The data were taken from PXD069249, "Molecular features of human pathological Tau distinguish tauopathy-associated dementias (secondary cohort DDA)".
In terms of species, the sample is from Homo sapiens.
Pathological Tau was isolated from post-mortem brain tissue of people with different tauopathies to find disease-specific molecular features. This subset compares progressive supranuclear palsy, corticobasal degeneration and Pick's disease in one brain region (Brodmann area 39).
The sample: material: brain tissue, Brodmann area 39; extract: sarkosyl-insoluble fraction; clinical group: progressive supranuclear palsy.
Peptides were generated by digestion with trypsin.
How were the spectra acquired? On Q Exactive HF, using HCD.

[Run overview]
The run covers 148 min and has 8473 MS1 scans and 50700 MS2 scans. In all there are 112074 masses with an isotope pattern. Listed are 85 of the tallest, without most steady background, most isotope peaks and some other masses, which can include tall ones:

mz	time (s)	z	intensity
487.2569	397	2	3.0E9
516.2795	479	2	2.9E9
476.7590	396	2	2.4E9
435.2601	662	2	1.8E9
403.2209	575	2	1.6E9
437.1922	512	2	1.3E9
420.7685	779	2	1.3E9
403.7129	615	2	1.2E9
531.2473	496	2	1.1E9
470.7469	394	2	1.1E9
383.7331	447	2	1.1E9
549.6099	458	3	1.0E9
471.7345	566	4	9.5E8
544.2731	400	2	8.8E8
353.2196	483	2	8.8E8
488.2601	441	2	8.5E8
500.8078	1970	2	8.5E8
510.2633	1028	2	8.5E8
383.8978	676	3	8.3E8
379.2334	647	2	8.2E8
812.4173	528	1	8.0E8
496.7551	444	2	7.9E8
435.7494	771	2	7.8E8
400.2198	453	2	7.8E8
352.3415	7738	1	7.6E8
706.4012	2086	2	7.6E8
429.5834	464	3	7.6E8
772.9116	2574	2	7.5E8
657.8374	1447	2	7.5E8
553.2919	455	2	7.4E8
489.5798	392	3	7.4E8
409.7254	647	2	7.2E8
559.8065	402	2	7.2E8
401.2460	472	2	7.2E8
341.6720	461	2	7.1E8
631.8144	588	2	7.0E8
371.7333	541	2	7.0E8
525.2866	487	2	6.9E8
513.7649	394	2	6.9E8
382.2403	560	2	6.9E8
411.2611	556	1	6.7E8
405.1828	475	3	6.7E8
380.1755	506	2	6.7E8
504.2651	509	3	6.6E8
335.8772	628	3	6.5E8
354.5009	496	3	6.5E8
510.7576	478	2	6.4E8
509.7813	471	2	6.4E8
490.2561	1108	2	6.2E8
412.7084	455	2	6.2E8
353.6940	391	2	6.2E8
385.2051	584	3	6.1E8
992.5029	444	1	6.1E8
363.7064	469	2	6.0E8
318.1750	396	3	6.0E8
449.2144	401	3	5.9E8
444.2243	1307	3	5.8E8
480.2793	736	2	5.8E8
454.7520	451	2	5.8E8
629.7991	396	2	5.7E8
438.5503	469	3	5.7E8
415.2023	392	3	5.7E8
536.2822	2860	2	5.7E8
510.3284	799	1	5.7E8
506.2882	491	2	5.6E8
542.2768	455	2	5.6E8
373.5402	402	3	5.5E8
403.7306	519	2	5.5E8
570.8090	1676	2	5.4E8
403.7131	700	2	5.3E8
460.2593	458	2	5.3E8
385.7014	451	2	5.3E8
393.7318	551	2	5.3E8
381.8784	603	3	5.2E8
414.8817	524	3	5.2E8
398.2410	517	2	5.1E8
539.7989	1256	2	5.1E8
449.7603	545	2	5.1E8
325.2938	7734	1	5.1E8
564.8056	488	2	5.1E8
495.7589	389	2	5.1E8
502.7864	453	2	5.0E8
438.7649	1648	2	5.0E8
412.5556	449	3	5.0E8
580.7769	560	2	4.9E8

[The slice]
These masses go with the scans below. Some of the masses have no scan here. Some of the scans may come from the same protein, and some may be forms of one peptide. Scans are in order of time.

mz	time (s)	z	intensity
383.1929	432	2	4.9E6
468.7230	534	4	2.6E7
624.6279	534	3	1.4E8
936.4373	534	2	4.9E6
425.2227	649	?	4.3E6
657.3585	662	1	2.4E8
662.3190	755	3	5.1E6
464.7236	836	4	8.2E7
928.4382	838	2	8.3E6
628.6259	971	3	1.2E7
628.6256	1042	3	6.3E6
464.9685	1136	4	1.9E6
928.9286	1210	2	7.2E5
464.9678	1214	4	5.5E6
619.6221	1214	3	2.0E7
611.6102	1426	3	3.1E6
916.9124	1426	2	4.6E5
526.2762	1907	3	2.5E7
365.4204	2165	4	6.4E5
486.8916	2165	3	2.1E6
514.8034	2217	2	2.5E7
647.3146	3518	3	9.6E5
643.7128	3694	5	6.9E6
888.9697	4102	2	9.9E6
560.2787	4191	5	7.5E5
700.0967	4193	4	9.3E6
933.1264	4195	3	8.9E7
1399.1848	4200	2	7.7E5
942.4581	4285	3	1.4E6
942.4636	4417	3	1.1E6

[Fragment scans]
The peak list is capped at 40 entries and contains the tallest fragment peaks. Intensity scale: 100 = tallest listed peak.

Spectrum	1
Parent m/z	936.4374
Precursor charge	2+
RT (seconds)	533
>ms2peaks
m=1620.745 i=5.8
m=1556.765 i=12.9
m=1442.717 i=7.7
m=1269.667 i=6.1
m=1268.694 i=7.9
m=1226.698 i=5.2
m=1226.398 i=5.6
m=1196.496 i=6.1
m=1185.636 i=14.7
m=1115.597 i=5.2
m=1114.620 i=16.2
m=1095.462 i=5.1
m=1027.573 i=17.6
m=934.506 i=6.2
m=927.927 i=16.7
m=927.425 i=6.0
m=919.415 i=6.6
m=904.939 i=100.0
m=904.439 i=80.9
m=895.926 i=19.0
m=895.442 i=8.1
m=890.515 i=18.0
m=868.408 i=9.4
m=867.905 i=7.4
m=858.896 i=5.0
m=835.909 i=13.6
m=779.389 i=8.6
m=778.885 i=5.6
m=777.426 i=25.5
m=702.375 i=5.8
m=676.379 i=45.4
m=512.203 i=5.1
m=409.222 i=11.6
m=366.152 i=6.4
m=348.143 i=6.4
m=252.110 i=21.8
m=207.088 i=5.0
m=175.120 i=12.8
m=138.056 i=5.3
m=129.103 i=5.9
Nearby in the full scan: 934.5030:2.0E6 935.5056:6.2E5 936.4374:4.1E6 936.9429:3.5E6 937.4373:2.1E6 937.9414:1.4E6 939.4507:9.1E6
Assignments:
- 175.120: y(1)
- 409.222: y(3)
- 676.379: y(6)
- 777.426: y(7)
- 890.515: y(8)
- 1027.573: y(9)
- 1114.620: y(10)
- 1185.636: y(11)
- 1620.745: y(14)
- 867.905: y(15)++
- 252.110: b(2)
- 366.152: b(3)
- 1095.462: b(9)
- 1196.496: b(10)
- 1442.717: y(13)-CH4SO
- 1556.765: y(14)-CH4SO
- 835.909: y(15)-CH4SO++
- 858.896: y(15)-H2O++
- 348.143: b(3)-H2O
- 904.439: prec-CH4SO++
- 927.425: prec-H2O++
- 927.927: prec-NH3++
- 868.408: y(15)++ M+1
- 904.939: prec-CH4SO++ M+1
Candidate sequences:
  HNNC(pam)M(ox)ASHLTPAVYAR | near certain

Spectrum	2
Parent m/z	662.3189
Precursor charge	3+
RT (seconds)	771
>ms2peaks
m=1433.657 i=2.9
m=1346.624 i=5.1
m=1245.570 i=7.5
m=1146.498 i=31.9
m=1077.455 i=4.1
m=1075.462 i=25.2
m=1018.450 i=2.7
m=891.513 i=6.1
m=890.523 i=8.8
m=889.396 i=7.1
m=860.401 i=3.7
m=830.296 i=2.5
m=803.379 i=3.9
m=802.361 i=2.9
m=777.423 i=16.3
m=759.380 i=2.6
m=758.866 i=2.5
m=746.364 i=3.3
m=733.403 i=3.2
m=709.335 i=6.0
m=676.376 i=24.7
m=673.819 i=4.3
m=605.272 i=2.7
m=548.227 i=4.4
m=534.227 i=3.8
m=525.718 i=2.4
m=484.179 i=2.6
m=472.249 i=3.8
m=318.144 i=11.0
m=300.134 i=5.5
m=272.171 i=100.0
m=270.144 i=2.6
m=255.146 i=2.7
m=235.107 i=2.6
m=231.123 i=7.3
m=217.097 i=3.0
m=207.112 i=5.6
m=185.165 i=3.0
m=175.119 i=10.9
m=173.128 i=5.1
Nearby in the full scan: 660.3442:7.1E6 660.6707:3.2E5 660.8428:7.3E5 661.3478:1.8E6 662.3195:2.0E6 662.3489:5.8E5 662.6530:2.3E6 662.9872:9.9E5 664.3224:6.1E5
Compared with scan 1, the neutral mass is about 113.07 Da heavier. Shared peaks include scan 1's y(1), y(6) and y(7).
Assignments:
- 175.119: y(1)
- 676.376: y(6)
- 777.423: y(7)
- 803.379: y(14)++
- 860.401: y(15)++
- 548.227: b(9)++
- 270.144: internal-TPA
Candidate sequences:
  KHNN(deam)C(pam)MASHLTPAVYAR | toss-up
  KHN(deam)NC(pam)MASHLTPAVYAR | long shot
The peaks do not settle the modification site.

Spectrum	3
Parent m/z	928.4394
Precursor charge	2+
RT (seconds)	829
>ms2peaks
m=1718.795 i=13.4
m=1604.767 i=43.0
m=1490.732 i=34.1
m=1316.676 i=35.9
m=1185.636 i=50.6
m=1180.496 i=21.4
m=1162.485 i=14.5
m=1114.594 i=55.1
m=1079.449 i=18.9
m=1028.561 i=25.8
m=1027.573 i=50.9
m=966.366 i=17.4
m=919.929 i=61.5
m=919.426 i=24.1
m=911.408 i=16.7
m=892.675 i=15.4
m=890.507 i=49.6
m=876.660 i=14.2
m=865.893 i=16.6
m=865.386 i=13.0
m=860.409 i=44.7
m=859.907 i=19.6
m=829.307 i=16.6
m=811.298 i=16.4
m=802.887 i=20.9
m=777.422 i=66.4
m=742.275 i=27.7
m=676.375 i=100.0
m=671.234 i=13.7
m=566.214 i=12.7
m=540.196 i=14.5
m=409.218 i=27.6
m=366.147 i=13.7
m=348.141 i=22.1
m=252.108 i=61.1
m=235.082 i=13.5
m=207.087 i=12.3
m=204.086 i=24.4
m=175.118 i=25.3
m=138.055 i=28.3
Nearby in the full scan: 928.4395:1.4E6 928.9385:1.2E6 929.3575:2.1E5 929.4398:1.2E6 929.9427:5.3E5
Against scan 1, the neutral mass is about 16.00 Da lighter. Shared peaks include that scan's b(3), y(1), y(3), y(6), y(7), y(8), y(9) and y(11). Moved by the same mass, divided by the ion's charge: that scan's b(9) to 1079.449, b(10) to 1180.496, y(14) to 1604.767, y(15)++ to 859.907.
Assignments:
- 175.118: y(1)
- 409.218: y(3)
- 676.375: y(6)
- 777.422: y(7)
- 890.507: y(8)
- 1027.573: y(9)
- 1114.594: y(10)
- 1185.636: y(11)
- 1316.676: y(12)
- 1490.732: y(13)
- 1604.767: y(14)
- 802.887: y(14)++
- 1718.795: y(15)
- 859.907: y(15)++
- 252.108: b(2)
- 366.147: b(3)
- 540.196: b(4)
- 671.234: b(5)
- 742.275: b(6)
- 829.307: b(7)
- 966.366: b(8)
- 1079.449: b(9)
- 1180.496: b(10)
- 235.082: b(2)-NH3
- 348.141: b(3)-H2O
- 811.298: b(7)-H2O
- 1162.485: b(10)-H2O
- 919.426: prec-H2O++
- 919.929: prec-NH3++
Candidate sequences:
  HNNC(pam)MASHLTPAVYAR | near certain

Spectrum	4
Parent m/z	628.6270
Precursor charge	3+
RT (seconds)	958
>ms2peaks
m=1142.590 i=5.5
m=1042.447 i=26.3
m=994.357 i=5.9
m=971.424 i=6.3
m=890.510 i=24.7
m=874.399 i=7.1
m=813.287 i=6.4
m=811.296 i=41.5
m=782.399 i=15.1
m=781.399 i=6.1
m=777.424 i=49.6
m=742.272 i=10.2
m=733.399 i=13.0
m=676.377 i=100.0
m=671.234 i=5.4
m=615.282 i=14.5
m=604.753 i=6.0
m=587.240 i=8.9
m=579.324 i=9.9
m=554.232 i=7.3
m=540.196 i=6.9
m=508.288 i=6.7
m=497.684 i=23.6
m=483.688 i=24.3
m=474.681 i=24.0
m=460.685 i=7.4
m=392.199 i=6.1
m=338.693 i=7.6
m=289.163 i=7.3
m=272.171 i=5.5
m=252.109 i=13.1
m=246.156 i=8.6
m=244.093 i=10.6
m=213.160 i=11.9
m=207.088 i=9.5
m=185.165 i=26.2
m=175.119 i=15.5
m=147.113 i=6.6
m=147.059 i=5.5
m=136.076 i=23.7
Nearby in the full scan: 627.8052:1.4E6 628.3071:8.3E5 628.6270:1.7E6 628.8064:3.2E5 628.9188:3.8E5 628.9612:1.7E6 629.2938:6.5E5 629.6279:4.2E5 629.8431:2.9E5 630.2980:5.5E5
Relative to scan 3, this peptide measures about 27.99 Da heavier. Shared peaks include scan 3's b(2), b(4), b(5), b(6), y(1), y(6), y(7) and y(8). Moved by the same mass: scan 3's b(8) to 994.357, y(10) to 1142.590.
Assignments:
- 175.119: y(1)
- 246.156: y(2)
- 508.288: y(4)
- 579.324: y(5)
- 676.377: y(6)
- 338.693: y(6)++
- 777.424: y(7)
- 890.510: y(8)
- 1142.590: y(10)
- 252.109: b(2)
- 540.196: b(4)
- 671.234: b(5)
- 742.272: b(6)
- 994.357: b(8)
- 497.684: b(8)++
- 554.232: b(9)++
- 604.753: b(10)++
- 136.076: immonium Y
Candidate sequences:
  HNNC(pam)MAS(fo)HLTPAVYAR | very likely

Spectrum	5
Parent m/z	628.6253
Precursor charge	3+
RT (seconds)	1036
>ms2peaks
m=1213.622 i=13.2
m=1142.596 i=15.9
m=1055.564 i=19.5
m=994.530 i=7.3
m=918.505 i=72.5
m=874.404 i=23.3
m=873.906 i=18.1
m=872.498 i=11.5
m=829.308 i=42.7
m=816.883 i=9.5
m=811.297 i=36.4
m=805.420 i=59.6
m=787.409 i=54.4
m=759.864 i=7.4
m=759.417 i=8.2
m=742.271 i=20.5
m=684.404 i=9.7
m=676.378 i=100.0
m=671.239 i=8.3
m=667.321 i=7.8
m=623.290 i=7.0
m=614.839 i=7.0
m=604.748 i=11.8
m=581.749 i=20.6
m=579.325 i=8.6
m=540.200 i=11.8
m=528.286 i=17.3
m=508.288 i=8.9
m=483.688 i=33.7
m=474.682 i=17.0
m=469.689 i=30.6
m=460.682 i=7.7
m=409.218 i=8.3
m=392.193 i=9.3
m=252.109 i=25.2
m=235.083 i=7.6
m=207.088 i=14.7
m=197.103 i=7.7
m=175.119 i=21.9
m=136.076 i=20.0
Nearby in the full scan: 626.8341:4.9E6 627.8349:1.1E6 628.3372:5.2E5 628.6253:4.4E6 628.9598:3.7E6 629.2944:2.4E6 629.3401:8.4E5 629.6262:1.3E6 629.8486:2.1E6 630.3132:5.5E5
Same precursor as scan 4. A modification may sit on another residue here, which would move the fragments between the two sites. The peaks in common include that scan's b(5), b(6), b(10)++, y(1), y(4), y(5), y(6) and y(10).
Assignments:
- 175.119: y(1)
- 409.218: y(3)
- 508.288: y(4)
- 579.325: y(5)
- 676.378: y(6)
- 805.420: y(7)
- 918.505: y(8)
- 1055.564: y(9)
- 528.286: y(9)++
- 1142.596: y(10)
- 1213.622: y(11)
- 759.864: y(13)++
- 816.883: y(14)++
- 873.906: y(15)++
- 252.109: b(2)
- 540.200: b(4)
- 671.239: b(5)
- 742.271: b(6)
- 829.308: b(7)
- 483.688: b(8)++
- 604.748: b(10)++
- 392.193: y(3)-NH3
- 787.409: y(7)-H2O
- 235.083: b(2)-NH3
- 811.297: b(7)-H2O
- 474.682: b(8)-H2O++
- 136.076: immonium Y
- 874.404: y(15)++ M+1
Candidate sequences:
  HNNC(pam)MASHLT(fo)PAVYAR | very likely

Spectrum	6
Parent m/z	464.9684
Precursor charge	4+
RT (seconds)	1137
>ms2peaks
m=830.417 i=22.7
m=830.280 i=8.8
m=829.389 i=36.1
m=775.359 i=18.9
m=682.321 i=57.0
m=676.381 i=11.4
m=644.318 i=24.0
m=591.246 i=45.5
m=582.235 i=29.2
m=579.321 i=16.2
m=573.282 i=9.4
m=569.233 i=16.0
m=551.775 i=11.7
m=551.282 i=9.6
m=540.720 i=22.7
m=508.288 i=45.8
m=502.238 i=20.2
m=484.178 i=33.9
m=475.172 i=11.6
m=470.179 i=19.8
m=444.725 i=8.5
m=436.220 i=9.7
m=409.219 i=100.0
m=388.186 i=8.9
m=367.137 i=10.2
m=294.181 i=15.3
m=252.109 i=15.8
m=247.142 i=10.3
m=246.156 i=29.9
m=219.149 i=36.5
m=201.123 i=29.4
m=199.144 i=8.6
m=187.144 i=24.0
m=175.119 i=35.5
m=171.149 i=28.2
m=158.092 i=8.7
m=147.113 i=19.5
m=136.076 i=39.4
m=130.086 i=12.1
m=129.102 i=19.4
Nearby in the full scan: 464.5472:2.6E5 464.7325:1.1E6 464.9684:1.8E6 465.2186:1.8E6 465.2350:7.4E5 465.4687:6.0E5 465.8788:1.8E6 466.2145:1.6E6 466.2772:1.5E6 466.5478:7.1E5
Relative to scan 3, this peptide measures about 0.98 Da heavier. Recurring here: scan 3's b(2), y(1), y(3) and y(6). Shifted by that mass: that scan's b(3) to 367.137, b(7) to 830.280.
Assignments:
- 175.119: y(1)
- 246.156: y(2)
- 409.219: y(3)
- 508.288: y(4)
- 579.321: y(5)
- 676.381: y(6)
- 252.109: b(2)
- 367.137: b(3)
- 830.280: b(7)
- 484.178: b(8)++
- 540.720: b(9)++
- 591.246: b(10)++
- 158.092: y(1)-NH3
- 475.172: b(8)-H2O++
- 582.235: b(10)-H2O++
- 136.076: immonium Y
Candidate sequences:
  HNN(deam)C(pam)MASHLTPAVYAR | very likely

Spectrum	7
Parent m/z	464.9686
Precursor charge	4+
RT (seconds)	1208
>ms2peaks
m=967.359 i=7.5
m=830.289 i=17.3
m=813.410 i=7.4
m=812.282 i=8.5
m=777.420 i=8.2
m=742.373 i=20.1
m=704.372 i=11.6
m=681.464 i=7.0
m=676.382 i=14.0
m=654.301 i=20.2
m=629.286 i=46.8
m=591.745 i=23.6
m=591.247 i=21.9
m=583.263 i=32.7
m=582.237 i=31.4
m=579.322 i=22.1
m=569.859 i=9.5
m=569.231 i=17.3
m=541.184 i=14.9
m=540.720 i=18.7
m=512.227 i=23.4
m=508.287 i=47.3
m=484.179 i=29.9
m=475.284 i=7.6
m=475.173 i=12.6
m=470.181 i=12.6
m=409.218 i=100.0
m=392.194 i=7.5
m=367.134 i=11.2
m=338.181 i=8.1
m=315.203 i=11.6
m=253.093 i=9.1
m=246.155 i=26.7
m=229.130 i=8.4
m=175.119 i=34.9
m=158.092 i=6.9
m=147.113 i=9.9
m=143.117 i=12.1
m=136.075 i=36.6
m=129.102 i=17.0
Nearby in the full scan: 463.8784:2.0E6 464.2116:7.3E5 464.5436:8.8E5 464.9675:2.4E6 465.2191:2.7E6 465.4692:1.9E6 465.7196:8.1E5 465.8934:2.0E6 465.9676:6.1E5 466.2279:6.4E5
The same precursor as scan 6. A modification may sit on another residue here, which would move the fragments between the two sites. Recurring here: that scan's b(9)++, b(10)++, y(1), y(2), y(3), y(4), y(5) and y(6).
Assignments:
- 175.119: y(1)
- 246.155: y(2)
- 409.218: y(3)
- 508.287: y(4)
- 579.322: y(5)
- 676.382: y(6)
- 777.420: y(7)
- 253.093: b(2)
- 367.134: b(3)
- 541.184: b(4)
- 830.289: b(7)
- 967.359: b(8)
- 484.179: b(8)++
- 540.720: b(9)++
- 591.247: b(10)++
- 158.092: y(1)-NH3
- 229.130: y(2)-NH3
- 392.194: y(3)-NH3
- 812.282: b(7)-H2O
- 475.173: b(8)-H2O++
- 582.237: b(10)-H2O++
- 338.181: internal-SHL
- 136.075: immonium Y
- 591.745: b(10)++ M+1
Candidate sequences:
  HN(deam)NC(pam)MASHLTPAVYAR | very likely

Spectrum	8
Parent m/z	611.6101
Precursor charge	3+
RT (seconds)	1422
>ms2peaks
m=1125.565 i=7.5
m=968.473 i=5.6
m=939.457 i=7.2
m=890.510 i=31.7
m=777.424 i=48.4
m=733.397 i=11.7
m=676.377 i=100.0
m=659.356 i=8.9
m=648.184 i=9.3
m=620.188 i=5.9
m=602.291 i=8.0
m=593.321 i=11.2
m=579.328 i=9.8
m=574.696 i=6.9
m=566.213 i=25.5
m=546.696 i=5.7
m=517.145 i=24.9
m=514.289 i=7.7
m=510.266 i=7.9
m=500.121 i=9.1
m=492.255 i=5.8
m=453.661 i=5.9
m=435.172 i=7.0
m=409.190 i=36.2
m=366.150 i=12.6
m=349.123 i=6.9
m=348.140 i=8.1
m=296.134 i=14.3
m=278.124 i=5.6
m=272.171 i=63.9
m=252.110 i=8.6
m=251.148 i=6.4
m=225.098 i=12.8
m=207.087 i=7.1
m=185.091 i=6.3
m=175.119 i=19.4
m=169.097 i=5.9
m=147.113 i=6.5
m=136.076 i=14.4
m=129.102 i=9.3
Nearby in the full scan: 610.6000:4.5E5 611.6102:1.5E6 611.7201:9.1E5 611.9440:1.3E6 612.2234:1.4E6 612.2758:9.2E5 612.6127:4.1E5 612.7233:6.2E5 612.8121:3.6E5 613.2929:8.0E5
Compared with scan 3, this peptide measures about 23.06 Da lighter. Recurring here: scan 3's b(2), b(3), y(1), y(6), y(7) and y(8). Shifted by that mass: scan 3's b(4) to 517.145, b(5) to 648.184.
Assignments:
- 175.119: y(1)
- 579.328: y(5)
- 676.377: y(6)
- 777.424: y(7)
- 890.510: y(8)
- 514.289: y(9)++
- 593.321: y(11)++
- 252.110: b(2)
- 366.150: b(3)
- 517.145: b(4)
- 648.184: b(5)
- 659.356: y(6)-NH3
- 348.140: b(3)-H2O
- 349.123: b(3)-NH3
- 500.121: b(4)-NH3
- 620.188: a(5)
- 169.097: internal-PA
- 207.087: internal-SH-H2O
- 225.098: internal-SH
- 251.148: internal-HL
- 278.124: internal-ASH-H2O
- 296.134: internal-ASH
- 136.076: immonium Y
Candidate sequences:
  HNNC(triox)MASHLTPAVYAR | very likely

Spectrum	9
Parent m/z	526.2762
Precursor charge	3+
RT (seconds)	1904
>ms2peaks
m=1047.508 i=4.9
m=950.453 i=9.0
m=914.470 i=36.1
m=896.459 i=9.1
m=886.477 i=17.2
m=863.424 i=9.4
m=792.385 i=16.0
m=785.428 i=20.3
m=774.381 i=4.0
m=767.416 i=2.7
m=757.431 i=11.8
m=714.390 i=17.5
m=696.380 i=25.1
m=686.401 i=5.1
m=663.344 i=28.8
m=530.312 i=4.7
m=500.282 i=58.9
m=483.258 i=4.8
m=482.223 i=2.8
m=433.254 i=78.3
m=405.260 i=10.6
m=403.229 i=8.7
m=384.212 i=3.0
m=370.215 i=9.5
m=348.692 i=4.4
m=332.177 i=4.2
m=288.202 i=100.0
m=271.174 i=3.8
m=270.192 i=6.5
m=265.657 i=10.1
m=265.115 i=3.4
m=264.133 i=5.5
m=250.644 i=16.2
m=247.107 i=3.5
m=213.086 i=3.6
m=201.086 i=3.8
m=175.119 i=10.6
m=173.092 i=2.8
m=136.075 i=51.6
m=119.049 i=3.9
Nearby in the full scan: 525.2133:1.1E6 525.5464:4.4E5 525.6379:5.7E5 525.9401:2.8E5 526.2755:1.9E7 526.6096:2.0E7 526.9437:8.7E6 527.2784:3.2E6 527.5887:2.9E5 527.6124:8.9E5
Assignments:
- 175.119: y(1)
- 288.202: y(2)
- 403.229: y(3)
- 500.282: y(4)
- 250.644: y(4)++
- 663.344: y(5)
- 332.177: y(5)++
- 792.385: y(6)
- 863.424: y(7)
- 950.453: y(8)
- 1047.508: y(9)
- 270.192: b(2)
- 433.254: b(3)
- 530.312: b(4)
- 265.657: b(4)++
- 714.390: b(6)
- 785.428: b(7)
- 914.470: b(8)
- 271.174: y(2)-NH3
- 483.258: y(4)-NH3
- 774.381: y(6)-H2O
- 696.380: b(6)-H2O
- 348.692: b(6)-H2O++
- 767.416: b(7)-H2O
- 384.212: b(7)-H2O++
- 896.459: b(8)-H2O
- 405.260: a(3)
- 686.401: a(6)
- 757.431: a(7)
- 886.477: a(8)
- 173.092: internal-AE-CO
- 201.086: internal-AE
- 213.086: internal-PD
- 482.223: internal-PPSAE
- 136.075: immonium Y
Candidate sequences:
  RLYPPSAEYPDLR | near certain

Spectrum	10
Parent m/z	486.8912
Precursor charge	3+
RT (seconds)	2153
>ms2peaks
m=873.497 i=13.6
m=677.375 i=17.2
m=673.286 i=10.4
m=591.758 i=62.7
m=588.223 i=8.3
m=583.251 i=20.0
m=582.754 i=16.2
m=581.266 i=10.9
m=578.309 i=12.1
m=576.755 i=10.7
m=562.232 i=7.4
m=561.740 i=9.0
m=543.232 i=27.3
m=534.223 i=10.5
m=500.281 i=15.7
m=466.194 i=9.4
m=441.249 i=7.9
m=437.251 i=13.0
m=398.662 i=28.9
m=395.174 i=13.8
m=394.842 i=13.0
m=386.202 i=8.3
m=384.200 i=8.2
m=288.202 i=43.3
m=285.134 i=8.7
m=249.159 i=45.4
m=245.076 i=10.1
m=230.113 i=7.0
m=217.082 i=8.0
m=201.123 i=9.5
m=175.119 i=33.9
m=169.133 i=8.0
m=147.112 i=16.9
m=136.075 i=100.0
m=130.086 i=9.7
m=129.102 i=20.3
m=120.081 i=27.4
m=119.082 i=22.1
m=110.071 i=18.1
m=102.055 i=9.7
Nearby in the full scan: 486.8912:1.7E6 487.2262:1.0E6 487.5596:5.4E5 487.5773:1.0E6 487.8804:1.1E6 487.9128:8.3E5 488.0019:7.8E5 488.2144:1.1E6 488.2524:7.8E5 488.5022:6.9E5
Relative to scan 9, the neutral mass is about 118.16 Da lighter. The peaks in common include scan 9's y(1), y(2) and y(4).
Assignments:
- 175.119: y(1)
- 288.202: y(2)
- 500.281: y(4)
- 543.232: y(9)++
- 591.758: y(10)++
- 394.842: y(10)+++
- 673.286: y(11)++
- 386.202: y(3)-NH3
- 534.223: y(9)-H2O++
- 582.754: y(10)-H2O++
- 249.159: a(2)
- 136.075: immonium Y
- 395.174: y(10)+++ M+1
- 583.251: y(10)-H2O++ M+1
Candidate sequences:
  LYPPSAEYPDLR, carrying a calcium ion in place of two protons (+37.947 Da) at an undetermined site | very likely

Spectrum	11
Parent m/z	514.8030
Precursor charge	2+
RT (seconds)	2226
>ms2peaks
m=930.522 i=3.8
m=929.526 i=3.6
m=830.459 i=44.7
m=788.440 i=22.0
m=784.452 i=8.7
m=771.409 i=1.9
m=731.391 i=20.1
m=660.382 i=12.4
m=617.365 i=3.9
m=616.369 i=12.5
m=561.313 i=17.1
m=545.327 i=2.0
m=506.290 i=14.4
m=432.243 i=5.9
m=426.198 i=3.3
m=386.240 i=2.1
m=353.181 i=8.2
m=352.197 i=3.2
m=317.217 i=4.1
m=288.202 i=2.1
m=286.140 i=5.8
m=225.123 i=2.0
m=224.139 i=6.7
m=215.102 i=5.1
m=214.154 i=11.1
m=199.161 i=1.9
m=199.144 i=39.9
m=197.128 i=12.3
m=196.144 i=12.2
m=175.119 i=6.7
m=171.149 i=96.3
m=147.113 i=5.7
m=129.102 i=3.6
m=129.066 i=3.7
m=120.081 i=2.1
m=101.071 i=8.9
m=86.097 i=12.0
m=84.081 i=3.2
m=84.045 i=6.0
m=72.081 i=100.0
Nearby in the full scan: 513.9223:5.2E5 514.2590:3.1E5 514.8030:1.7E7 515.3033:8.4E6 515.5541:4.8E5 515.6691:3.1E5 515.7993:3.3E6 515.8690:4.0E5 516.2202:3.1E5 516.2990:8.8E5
Assignments:
- 147.113: y(1)
- 317.217: y(3)
- 432.243: y(4)
- 545.327: y(5)
- 616.369: y(6)
- 731.391: y(7)
- 830.459: y(8)
- 929.526: y(9)
- 199.144: b(2)
- 129.102: y(1)-H2O
- 171.149: a(2)
- 506.290: prec-NH3++
- 215.102: internal-VD
- 286.140: internal-VDA
- 72.081: immonium V
- 84.081: immonium K-NH3
- 86.097: immonium L/I
- 930.522: y(9) M+1
Candidate sequences:
  VVVDALS(fo)GLK | very likely

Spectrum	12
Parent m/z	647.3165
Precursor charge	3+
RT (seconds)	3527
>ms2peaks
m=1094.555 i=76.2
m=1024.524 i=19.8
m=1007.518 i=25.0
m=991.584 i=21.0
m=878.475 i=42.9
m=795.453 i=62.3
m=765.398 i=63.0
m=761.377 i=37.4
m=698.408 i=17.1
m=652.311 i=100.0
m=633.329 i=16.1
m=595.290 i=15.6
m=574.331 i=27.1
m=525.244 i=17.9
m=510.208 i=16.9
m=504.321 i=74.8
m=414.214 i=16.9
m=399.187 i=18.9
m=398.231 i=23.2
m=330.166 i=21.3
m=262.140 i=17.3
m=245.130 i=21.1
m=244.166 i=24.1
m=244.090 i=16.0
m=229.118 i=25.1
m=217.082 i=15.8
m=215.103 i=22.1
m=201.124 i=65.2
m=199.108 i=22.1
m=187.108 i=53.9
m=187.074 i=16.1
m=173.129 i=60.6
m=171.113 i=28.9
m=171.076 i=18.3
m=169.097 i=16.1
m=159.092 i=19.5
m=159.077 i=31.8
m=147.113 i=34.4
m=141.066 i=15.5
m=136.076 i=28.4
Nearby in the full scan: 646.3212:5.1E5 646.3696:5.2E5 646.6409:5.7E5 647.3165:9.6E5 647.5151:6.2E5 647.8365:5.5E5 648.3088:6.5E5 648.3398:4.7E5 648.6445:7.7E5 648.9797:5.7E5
Assignments:
- 147.113: y(1)
- 504.321: y(4)
- 698.408: y(6)
- 795.453: y(7)
- 398.231: y(7)++
- 1024.524: y(9)
- 244.090: b(2)
Candidate sequences:
  DQC(pam)IQTGVDNPGHPFIK | very likely

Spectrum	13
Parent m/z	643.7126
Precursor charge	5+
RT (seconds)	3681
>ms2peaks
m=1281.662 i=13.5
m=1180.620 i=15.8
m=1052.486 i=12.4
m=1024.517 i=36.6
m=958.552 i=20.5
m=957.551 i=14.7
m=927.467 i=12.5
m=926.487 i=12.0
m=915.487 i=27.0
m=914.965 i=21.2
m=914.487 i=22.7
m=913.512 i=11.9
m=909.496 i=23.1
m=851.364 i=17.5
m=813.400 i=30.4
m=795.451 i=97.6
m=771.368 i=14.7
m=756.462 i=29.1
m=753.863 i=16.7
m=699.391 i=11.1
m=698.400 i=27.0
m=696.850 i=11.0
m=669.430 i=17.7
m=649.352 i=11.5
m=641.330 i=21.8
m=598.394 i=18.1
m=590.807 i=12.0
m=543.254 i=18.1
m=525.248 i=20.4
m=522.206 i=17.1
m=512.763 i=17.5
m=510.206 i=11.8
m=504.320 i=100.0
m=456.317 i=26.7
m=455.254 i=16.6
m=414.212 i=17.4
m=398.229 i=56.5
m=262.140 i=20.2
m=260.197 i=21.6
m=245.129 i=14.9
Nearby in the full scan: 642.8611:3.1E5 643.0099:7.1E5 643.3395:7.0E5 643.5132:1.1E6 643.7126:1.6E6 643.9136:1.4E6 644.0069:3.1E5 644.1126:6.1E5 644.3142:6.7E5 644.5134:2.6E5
Relative to scan 12, this peptide measures about 1274.60 Da heavier. Shared peaks include scan 12's y(4), y(6), y(7), y(7)++ and y(9).
Assignments:
- 260.197: y(2)
- 504.320: y(4)
- 698.400: y(6)
- 795.451: y(7)
- 398.229: y(7)++
- 909.496: y(8)
- 455.254: y(8)++
- 1024.517: y(9)
- 512.763: y(9)++
- 1180.620: y(11)
- 590.807: y(11)++
- 1281.662: y(12)
- 641.330: y(12)++
- 696.850: y(13)-NH3++
- 245.129: internal-PF
- 543.254: internal-PTGWT
Candidate sequences:
  C(pam)DKTTPTGWTLDQC(pam)IQTGVDNPGHPFIK | very likely

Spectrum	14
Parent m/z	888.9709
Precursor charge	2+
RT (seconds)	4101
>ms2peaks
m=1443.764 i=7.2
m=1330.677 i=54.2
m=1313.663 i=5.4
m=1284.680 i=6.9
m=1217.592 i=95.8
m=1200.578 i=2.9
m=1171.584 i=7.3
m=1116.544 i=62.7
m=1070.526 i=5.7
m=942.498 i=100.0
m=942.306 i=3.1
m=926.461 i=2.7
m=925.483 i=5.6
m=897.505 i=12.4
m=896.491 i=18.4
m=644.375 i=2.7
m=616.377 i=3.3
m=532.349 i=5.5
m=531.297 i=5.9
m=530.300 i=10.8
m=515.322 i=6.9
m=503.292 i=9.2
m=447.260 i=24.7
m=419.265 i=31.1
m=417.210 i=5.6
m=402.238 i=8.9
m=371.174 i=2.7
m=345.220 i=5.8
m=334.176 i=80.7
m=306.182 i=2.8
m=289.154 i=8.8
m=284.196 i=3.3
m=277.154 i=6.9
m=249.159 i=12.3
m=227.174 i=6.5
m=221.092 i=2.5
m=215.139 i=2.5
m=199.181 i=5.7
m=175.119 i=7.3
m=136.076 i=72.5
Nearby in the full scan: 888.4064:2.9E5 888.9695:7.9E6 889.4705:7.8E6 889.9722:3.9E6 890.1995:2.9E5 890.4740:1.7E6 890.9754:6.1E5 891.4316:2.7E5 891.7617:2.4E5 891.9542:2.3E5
Assignments:
- 175.119: y(1)
- 345.220: y(3)
- 503.292: y(5)
- 616.377: y(6)
- 942.498: y(9)
- 1116.544: y(10)
- 1217.592: y(11)
- 1330.677: y(12)
- 1443.764: y(13)
- 334.176: b(3)
- 447.260: b(4)
- 1313.663: b(12)-H2O
- 306.182: a(3)
- 419.265: a(4)
- 199.181: internal-IL-CO
- 215.139: internal-LT
- 221.092: internal-GY
- 227.174: internal-IL
- 249.159: internal-YI-CO
- 277.154: internal-YI
- 136.076: immonium Y
Candidate sequences:
  LGYILTC(pam)PS(fo)NLGTGLR | likely
  LGYILTC(pam)PSNLGT(fo)GLR | long shot
The peaks do not settle the modification site.

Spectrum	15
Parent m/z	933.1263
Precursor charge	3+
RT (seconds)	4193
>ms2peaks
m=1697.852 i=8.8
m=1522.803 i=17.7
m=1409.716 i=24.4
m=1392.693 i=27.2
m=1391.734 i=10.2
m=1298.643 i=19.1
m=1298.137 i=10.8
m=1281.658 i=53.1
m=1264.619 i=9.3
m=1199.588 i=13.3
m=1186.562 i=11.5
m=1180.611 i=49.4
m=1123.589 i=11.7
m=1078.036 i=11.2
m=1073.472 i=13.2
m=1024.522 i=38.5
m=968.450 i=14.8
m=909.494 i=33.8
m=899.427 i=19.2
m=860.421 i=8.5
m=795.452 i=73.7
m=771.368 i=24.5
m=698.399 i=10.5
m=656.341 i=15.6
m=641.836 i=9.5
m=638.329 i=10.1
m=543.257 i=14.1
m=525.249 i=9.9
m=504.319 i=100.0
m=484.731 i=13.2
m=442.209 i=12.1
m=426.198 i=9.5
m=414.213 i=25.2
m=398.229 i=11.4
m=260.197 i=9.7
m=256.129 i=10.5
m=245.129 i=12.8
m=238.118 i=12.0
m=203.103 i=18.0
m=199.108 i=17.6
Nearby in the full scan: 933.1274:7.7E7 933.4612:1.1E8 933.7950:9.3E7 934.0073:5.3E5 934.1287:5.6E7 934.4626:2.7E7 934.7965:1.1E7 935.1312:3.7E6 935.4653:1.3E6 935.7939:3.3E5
Compared with scan 13, this peptide measures about 417.17 Da lighter. Shared peaks include that scan's y(4), y(6), y(7), y(7)++, y(8), y(9), y(11) and y(12).
Assignments:
- 260.197: y(2)
- 504.319: y(4)
- 698.399: y(6)
- 795.452: y(7)
- 398.229: y(7)++
- 909.494: y(8)
- 1024.522: y(9)
- 1123.589: y(10)
- 1180.611: y(11)
- 1281.658: y(12)
- 1409.716: y(13)
- 1522.803: y(14)
- 1298.137: y(23)++
- 203.103: b(2)
- 1392.693: y(13)-NH3
- 199.108: internal-TP
- 238.118: internal-PTG-H2O
- 245.129: internal-PF
- 256.129: internal-PTG
- 426.198: internal-VDNP
- 442.209: internal-PTGW
- 543.257: internal-PTGWT
- 656.341: internal-PTGWTL
- 1298.643: y(23)++ M+1
Candidate sequences:
  TTPTGWTLDQC(pam)IQTGVDNPGHPFIK | near certain

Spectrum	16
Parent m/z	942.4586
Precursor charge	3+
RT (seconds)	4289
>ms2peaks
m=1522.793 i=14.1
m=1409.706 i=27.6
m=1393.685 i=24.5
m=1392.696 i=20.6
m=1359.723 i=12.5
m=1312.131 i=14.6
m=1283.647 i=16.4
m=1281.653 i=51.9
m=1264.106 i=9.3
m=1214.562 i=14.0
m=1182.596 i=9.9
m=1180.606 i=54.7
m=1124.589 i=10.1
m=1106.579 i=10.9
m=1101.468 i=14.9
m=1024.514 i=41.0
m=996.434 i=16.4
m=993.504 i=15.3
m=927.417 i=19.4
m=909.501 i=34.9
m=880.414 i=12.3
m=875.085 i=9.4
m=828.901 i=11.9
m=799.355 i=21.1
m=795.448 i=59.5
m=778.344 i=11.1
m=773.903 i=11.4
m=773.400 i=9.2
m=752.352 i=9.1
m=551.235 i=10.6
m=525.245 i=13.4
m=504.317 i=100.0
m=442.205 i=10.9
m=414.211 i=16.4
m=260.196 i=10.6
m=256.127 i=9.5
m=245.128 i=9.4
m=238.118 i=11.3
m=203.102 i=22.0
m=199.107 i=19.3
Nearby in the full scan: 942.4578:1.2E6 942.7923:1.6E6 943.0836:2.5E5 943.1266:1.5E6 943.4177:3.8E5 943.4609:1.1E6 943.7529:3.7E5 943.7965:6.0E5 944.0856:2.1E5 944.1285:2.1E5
Assignments:
- 260.196: y(2)
- 504.317: y(4)
- 795.448: y(7)
- 1024.514: y(9)
- 1180.606: y(11)
- 1281.653: y(12)
- 1409.706: y(13)
- 1522.793: y(14)
- 1312.131: y(23)++
- 875.085: y(23)+++
- 203.102: b(2)
- 1392.696: y(13)-NH3
- 199.107: internal-TP
- 238.118: internal-PTG-H2O
- 245.128: internal-PF
- 256.127: internal-PTG
- 442.205: internal-PTGW
Candidate sequences:
  TTPTGWT(fo)LDQC(pam)IQTGVDNPGHPFIK | long shot
  TTPT(fo)GWTLDQC(pam)IQTGVDNPGHPFIK | long shot
The peaks do not settle the modification site.

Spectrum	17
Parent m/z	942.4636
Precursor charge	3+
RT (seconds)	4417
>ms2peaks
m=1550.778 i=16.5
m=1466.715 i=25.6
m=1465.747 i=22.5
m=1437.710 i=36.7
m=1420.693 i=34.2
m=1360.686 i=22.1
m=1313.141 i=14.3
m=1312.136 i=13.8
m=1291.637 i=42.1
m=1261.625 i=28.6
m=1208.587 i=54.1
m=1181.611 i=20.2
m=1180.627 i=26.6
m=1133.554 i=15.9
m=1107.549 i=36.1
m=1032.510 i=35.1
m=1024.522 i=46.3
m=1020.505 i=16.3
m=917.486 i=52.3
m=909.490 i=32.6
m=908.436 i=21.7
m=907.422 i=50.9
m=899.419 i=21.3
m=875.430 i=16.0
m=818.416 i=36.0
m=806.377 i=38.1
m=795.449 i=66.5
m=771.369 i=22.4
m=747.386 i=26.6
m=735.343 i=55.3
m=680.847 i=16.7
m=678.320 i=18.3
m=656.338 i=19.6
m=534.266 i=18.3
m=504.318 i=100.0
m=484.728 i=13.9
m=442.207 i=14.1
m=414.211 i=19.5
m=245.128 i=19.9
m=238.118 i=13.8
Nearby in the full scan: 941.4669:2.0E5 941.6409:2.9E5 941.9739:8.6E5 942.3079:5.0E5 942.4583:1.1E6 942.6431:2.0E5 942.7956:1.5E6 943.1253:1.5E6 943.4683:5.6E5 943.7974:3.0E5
Assignments:
- 504.318: y(4)
- 795.449: y(7)
- 909.490: y(8)
- 1024.522: y(9)
- 1180.627: y(11)
- 1437.710: y(13)
- 1550.778: y(14)
- 1312.136: y(23)++
- 1291.637: y(12)-H2O
- 1420.693: y(13)-NH3
- 1032.510: y(18)-NH3++
- 442.207: internal-PTGW
- 656.338: internal-PTGWTL
Candidate sequences:
  TTPTGWTLDQC(pam)IQT(fo)GVDNPGHPFIK | long shot

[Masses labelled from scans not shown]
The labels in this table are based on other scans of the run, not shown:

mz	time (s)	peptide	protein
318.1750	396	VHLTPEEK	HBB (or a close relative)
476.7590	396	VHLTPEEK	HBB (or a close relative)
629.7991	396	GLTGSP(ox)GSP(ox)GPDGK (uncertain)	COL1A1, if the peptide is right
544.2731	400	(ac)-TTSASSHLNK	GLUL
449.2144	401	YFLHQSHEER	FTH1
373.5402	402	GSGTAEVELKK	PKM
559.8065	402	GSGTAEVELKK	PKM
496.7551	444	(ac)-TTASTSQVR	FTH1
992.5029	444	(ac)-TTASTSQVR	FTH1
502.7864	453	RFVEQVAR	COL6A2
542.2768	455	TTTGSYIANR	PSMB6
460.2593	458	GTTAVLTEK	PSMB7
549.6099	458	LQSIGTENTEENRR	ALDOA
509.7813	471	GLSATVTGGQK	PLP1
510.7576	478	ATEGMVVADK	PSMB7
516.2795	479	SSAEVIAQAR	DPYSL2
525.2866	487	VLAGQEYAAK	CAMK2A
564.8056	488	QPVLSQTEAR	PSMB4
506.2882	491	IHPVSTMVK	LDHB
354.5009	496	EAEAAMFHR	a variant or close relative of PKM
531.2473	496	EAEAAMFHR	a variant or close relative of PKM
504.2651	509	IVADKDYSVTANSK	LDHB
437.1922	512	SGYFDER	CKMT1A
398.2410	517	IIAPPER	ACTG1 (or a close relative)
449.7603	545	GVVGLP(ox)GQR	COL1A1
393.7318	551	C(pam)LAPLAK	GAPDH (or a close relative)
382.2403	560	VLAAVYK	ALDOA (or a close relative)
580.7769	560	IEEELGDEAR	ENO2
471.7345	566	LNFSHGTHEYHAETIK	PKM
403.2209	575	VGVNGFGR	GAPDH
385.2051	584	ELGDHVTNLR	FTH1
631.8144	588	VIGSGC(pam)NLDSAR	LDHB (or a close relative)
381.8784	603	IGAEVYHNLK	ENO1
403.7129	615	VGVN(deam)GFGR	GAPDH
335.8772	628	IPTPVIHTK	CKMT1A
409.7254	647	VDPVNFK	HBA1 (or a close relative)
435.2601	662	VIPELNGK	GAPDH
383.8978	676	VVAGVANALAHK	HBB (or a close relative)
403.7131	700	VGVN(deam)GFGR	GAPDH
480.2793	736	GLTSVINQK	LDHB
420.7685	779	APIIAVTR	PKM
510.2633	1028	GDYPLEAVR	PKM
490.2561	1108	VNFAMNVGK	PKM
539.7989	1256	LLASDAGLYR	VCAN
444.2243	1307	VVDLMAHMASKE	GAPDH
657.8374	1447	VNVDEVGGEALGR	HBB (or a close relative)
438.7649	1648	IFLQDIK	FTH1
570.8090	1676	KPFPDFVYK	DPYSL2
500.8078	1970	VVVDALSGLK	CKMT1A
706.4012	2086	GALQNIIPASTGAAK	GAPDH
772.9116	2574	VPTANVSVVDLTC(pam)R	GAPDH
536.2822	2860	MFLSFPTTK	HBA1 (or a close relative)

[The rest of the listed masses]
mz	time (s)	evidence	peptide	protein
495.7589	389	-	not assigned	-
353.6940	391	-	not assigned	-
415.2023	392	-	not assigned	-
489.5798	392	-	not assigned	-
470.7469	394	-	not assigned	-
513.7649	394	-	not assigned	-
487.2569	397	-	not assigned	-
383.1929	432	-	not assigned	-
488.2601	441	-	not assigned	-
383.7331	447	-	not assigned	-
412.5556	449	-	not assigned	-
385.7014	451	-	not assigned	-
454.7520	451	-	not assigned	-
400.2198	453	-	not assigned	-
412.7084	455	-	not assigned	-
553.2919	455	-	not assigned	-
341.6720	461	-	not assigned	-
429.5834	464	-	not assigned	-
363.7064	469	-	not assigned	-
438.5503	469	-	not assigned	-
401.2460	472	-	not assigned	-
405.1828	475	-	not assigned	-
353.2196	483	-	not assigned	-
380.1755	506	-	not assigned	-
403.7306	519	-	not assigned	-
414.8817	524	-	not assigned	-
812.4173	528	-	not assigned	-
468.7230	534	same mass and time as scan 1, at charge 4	HNNC(pam)M(ox)ASHLTPAVYAR	CKMT1A
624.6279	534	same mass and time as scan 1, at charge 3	HNNC(pam)M(ox)ASHLTPAVYAR	CKMT1A
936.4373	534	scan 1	HNNC(pam)M(ox)ASHLTPAVYAR	CKMT1A
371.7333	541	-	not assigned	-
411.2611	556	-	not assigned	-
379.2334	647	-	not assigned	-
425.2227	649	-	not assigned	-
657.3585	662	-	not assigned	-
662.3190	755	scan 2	KHNN(deam)C(pam)MASHLTPAVYAR (uncertain)	CKMT1A, if the peptide is right
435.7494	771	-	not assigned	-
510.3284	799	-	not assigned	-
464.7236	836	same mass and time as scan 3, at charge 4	HNNC(pam)MASHLTPAVYAR	CKMT1A
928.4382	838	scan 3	HNNC(pam)MASHLTPAVYAR	CKMT1A
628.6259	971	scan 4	HNNC(pam)MAS(fo)HLTPAVYAR	CKMT1A
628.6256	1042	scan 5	HNNC(pam)MASHLT(fo)PAVYAR	CKMT1A
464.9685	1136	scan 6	HNN(deam)C(pam)MASHLTPAVYAR	CKMT1A
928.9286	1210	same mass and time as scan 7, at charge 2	HN(deam)NC(pam)MASHLTPAVYAR	CKMT1A
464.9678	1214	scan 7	HN(deam)NC(pam)MASHLTPAVYAR	CKMT1A
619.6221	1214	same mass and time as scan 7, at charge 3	HN(deam)NC(pam)MASHLTPAVYAR	CKMT1A
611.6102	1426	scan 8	HNNC(triox)MASHLTPAVYAR	CKMT1A
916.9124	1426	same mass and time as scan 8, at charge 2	HNNC(triox)MASHLTPAVYAR	CKMT1A
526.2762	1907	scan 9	RLYPPSAEYPDLR	CKMT1A
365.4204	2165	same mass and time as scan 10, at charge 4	LYPPSAEYPDLR, carrying a calcium ion in place of two protons (+37.947 Da) at an undetermined site	CKMT1A
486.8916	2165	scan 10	LYPPSAEYPDLR with a calcium ion in place of two protons (+37.947 Da) (unlocalised)	CKMT1A
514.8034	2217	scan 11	VVVDALS(fo)GLK	CKMT1A
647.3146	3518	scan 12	DQC(pam)IQTGVDNPGHPFIK	CKMT1A (or a close relative)
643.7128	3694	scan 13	C(pam)DKTTPTGWTLDQC(pam)IQTGVDNPGHPFIK	CKMT1A
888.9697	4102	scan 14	LGYILTC(pam)PS(fo)NLGTGLR (site uncertain)	CKMT1A (or a close relative)
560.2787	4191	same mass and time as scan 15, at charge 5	TTPTGWTLDQC(pam)IQTGVDNPGHPFIK	CKMT1A
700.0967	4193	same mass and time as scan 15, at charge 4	TTPTGWTLDQC(pam)IQTGVDNPGHPFIK	CKMT1A
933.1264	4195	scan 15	TTPTGWTLDQC(pam)IQTGVDNPGHPFIK	CKMT1A
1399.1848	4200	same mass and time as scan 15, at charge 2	TTPTGWTLDQC(pam)IQTGVDNPGHPFIK	CKMT1A
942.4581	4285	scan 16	TTPTGWT(fo)LDQC(pam)IQTGVDNPGHPFIK (only a guess)	CKMT1A, if the peptide is right
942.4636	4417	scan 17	TTPTGWTLDQC(pam)IQT(fo)GVDNPGHPFIK (only a guess)	CKMT1A, if the peptide is right
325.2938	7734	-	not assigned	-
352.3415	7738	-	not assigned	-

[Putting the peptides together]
- Scans 1, 3, 4, 5, 6, 7, 8, 9, 10, 11, 12, 13, 14 and 15: 8 peptides of Creatine kinase U-type, mitochondrial (CKMT1A, P12532). These scans cover residues 45-57, 59-74, 76-103, 190-199 and 310-325 of its 417 residues. 2 of the peptides could also come from a close relative. Scans 2, 16 and 17 may belong here too.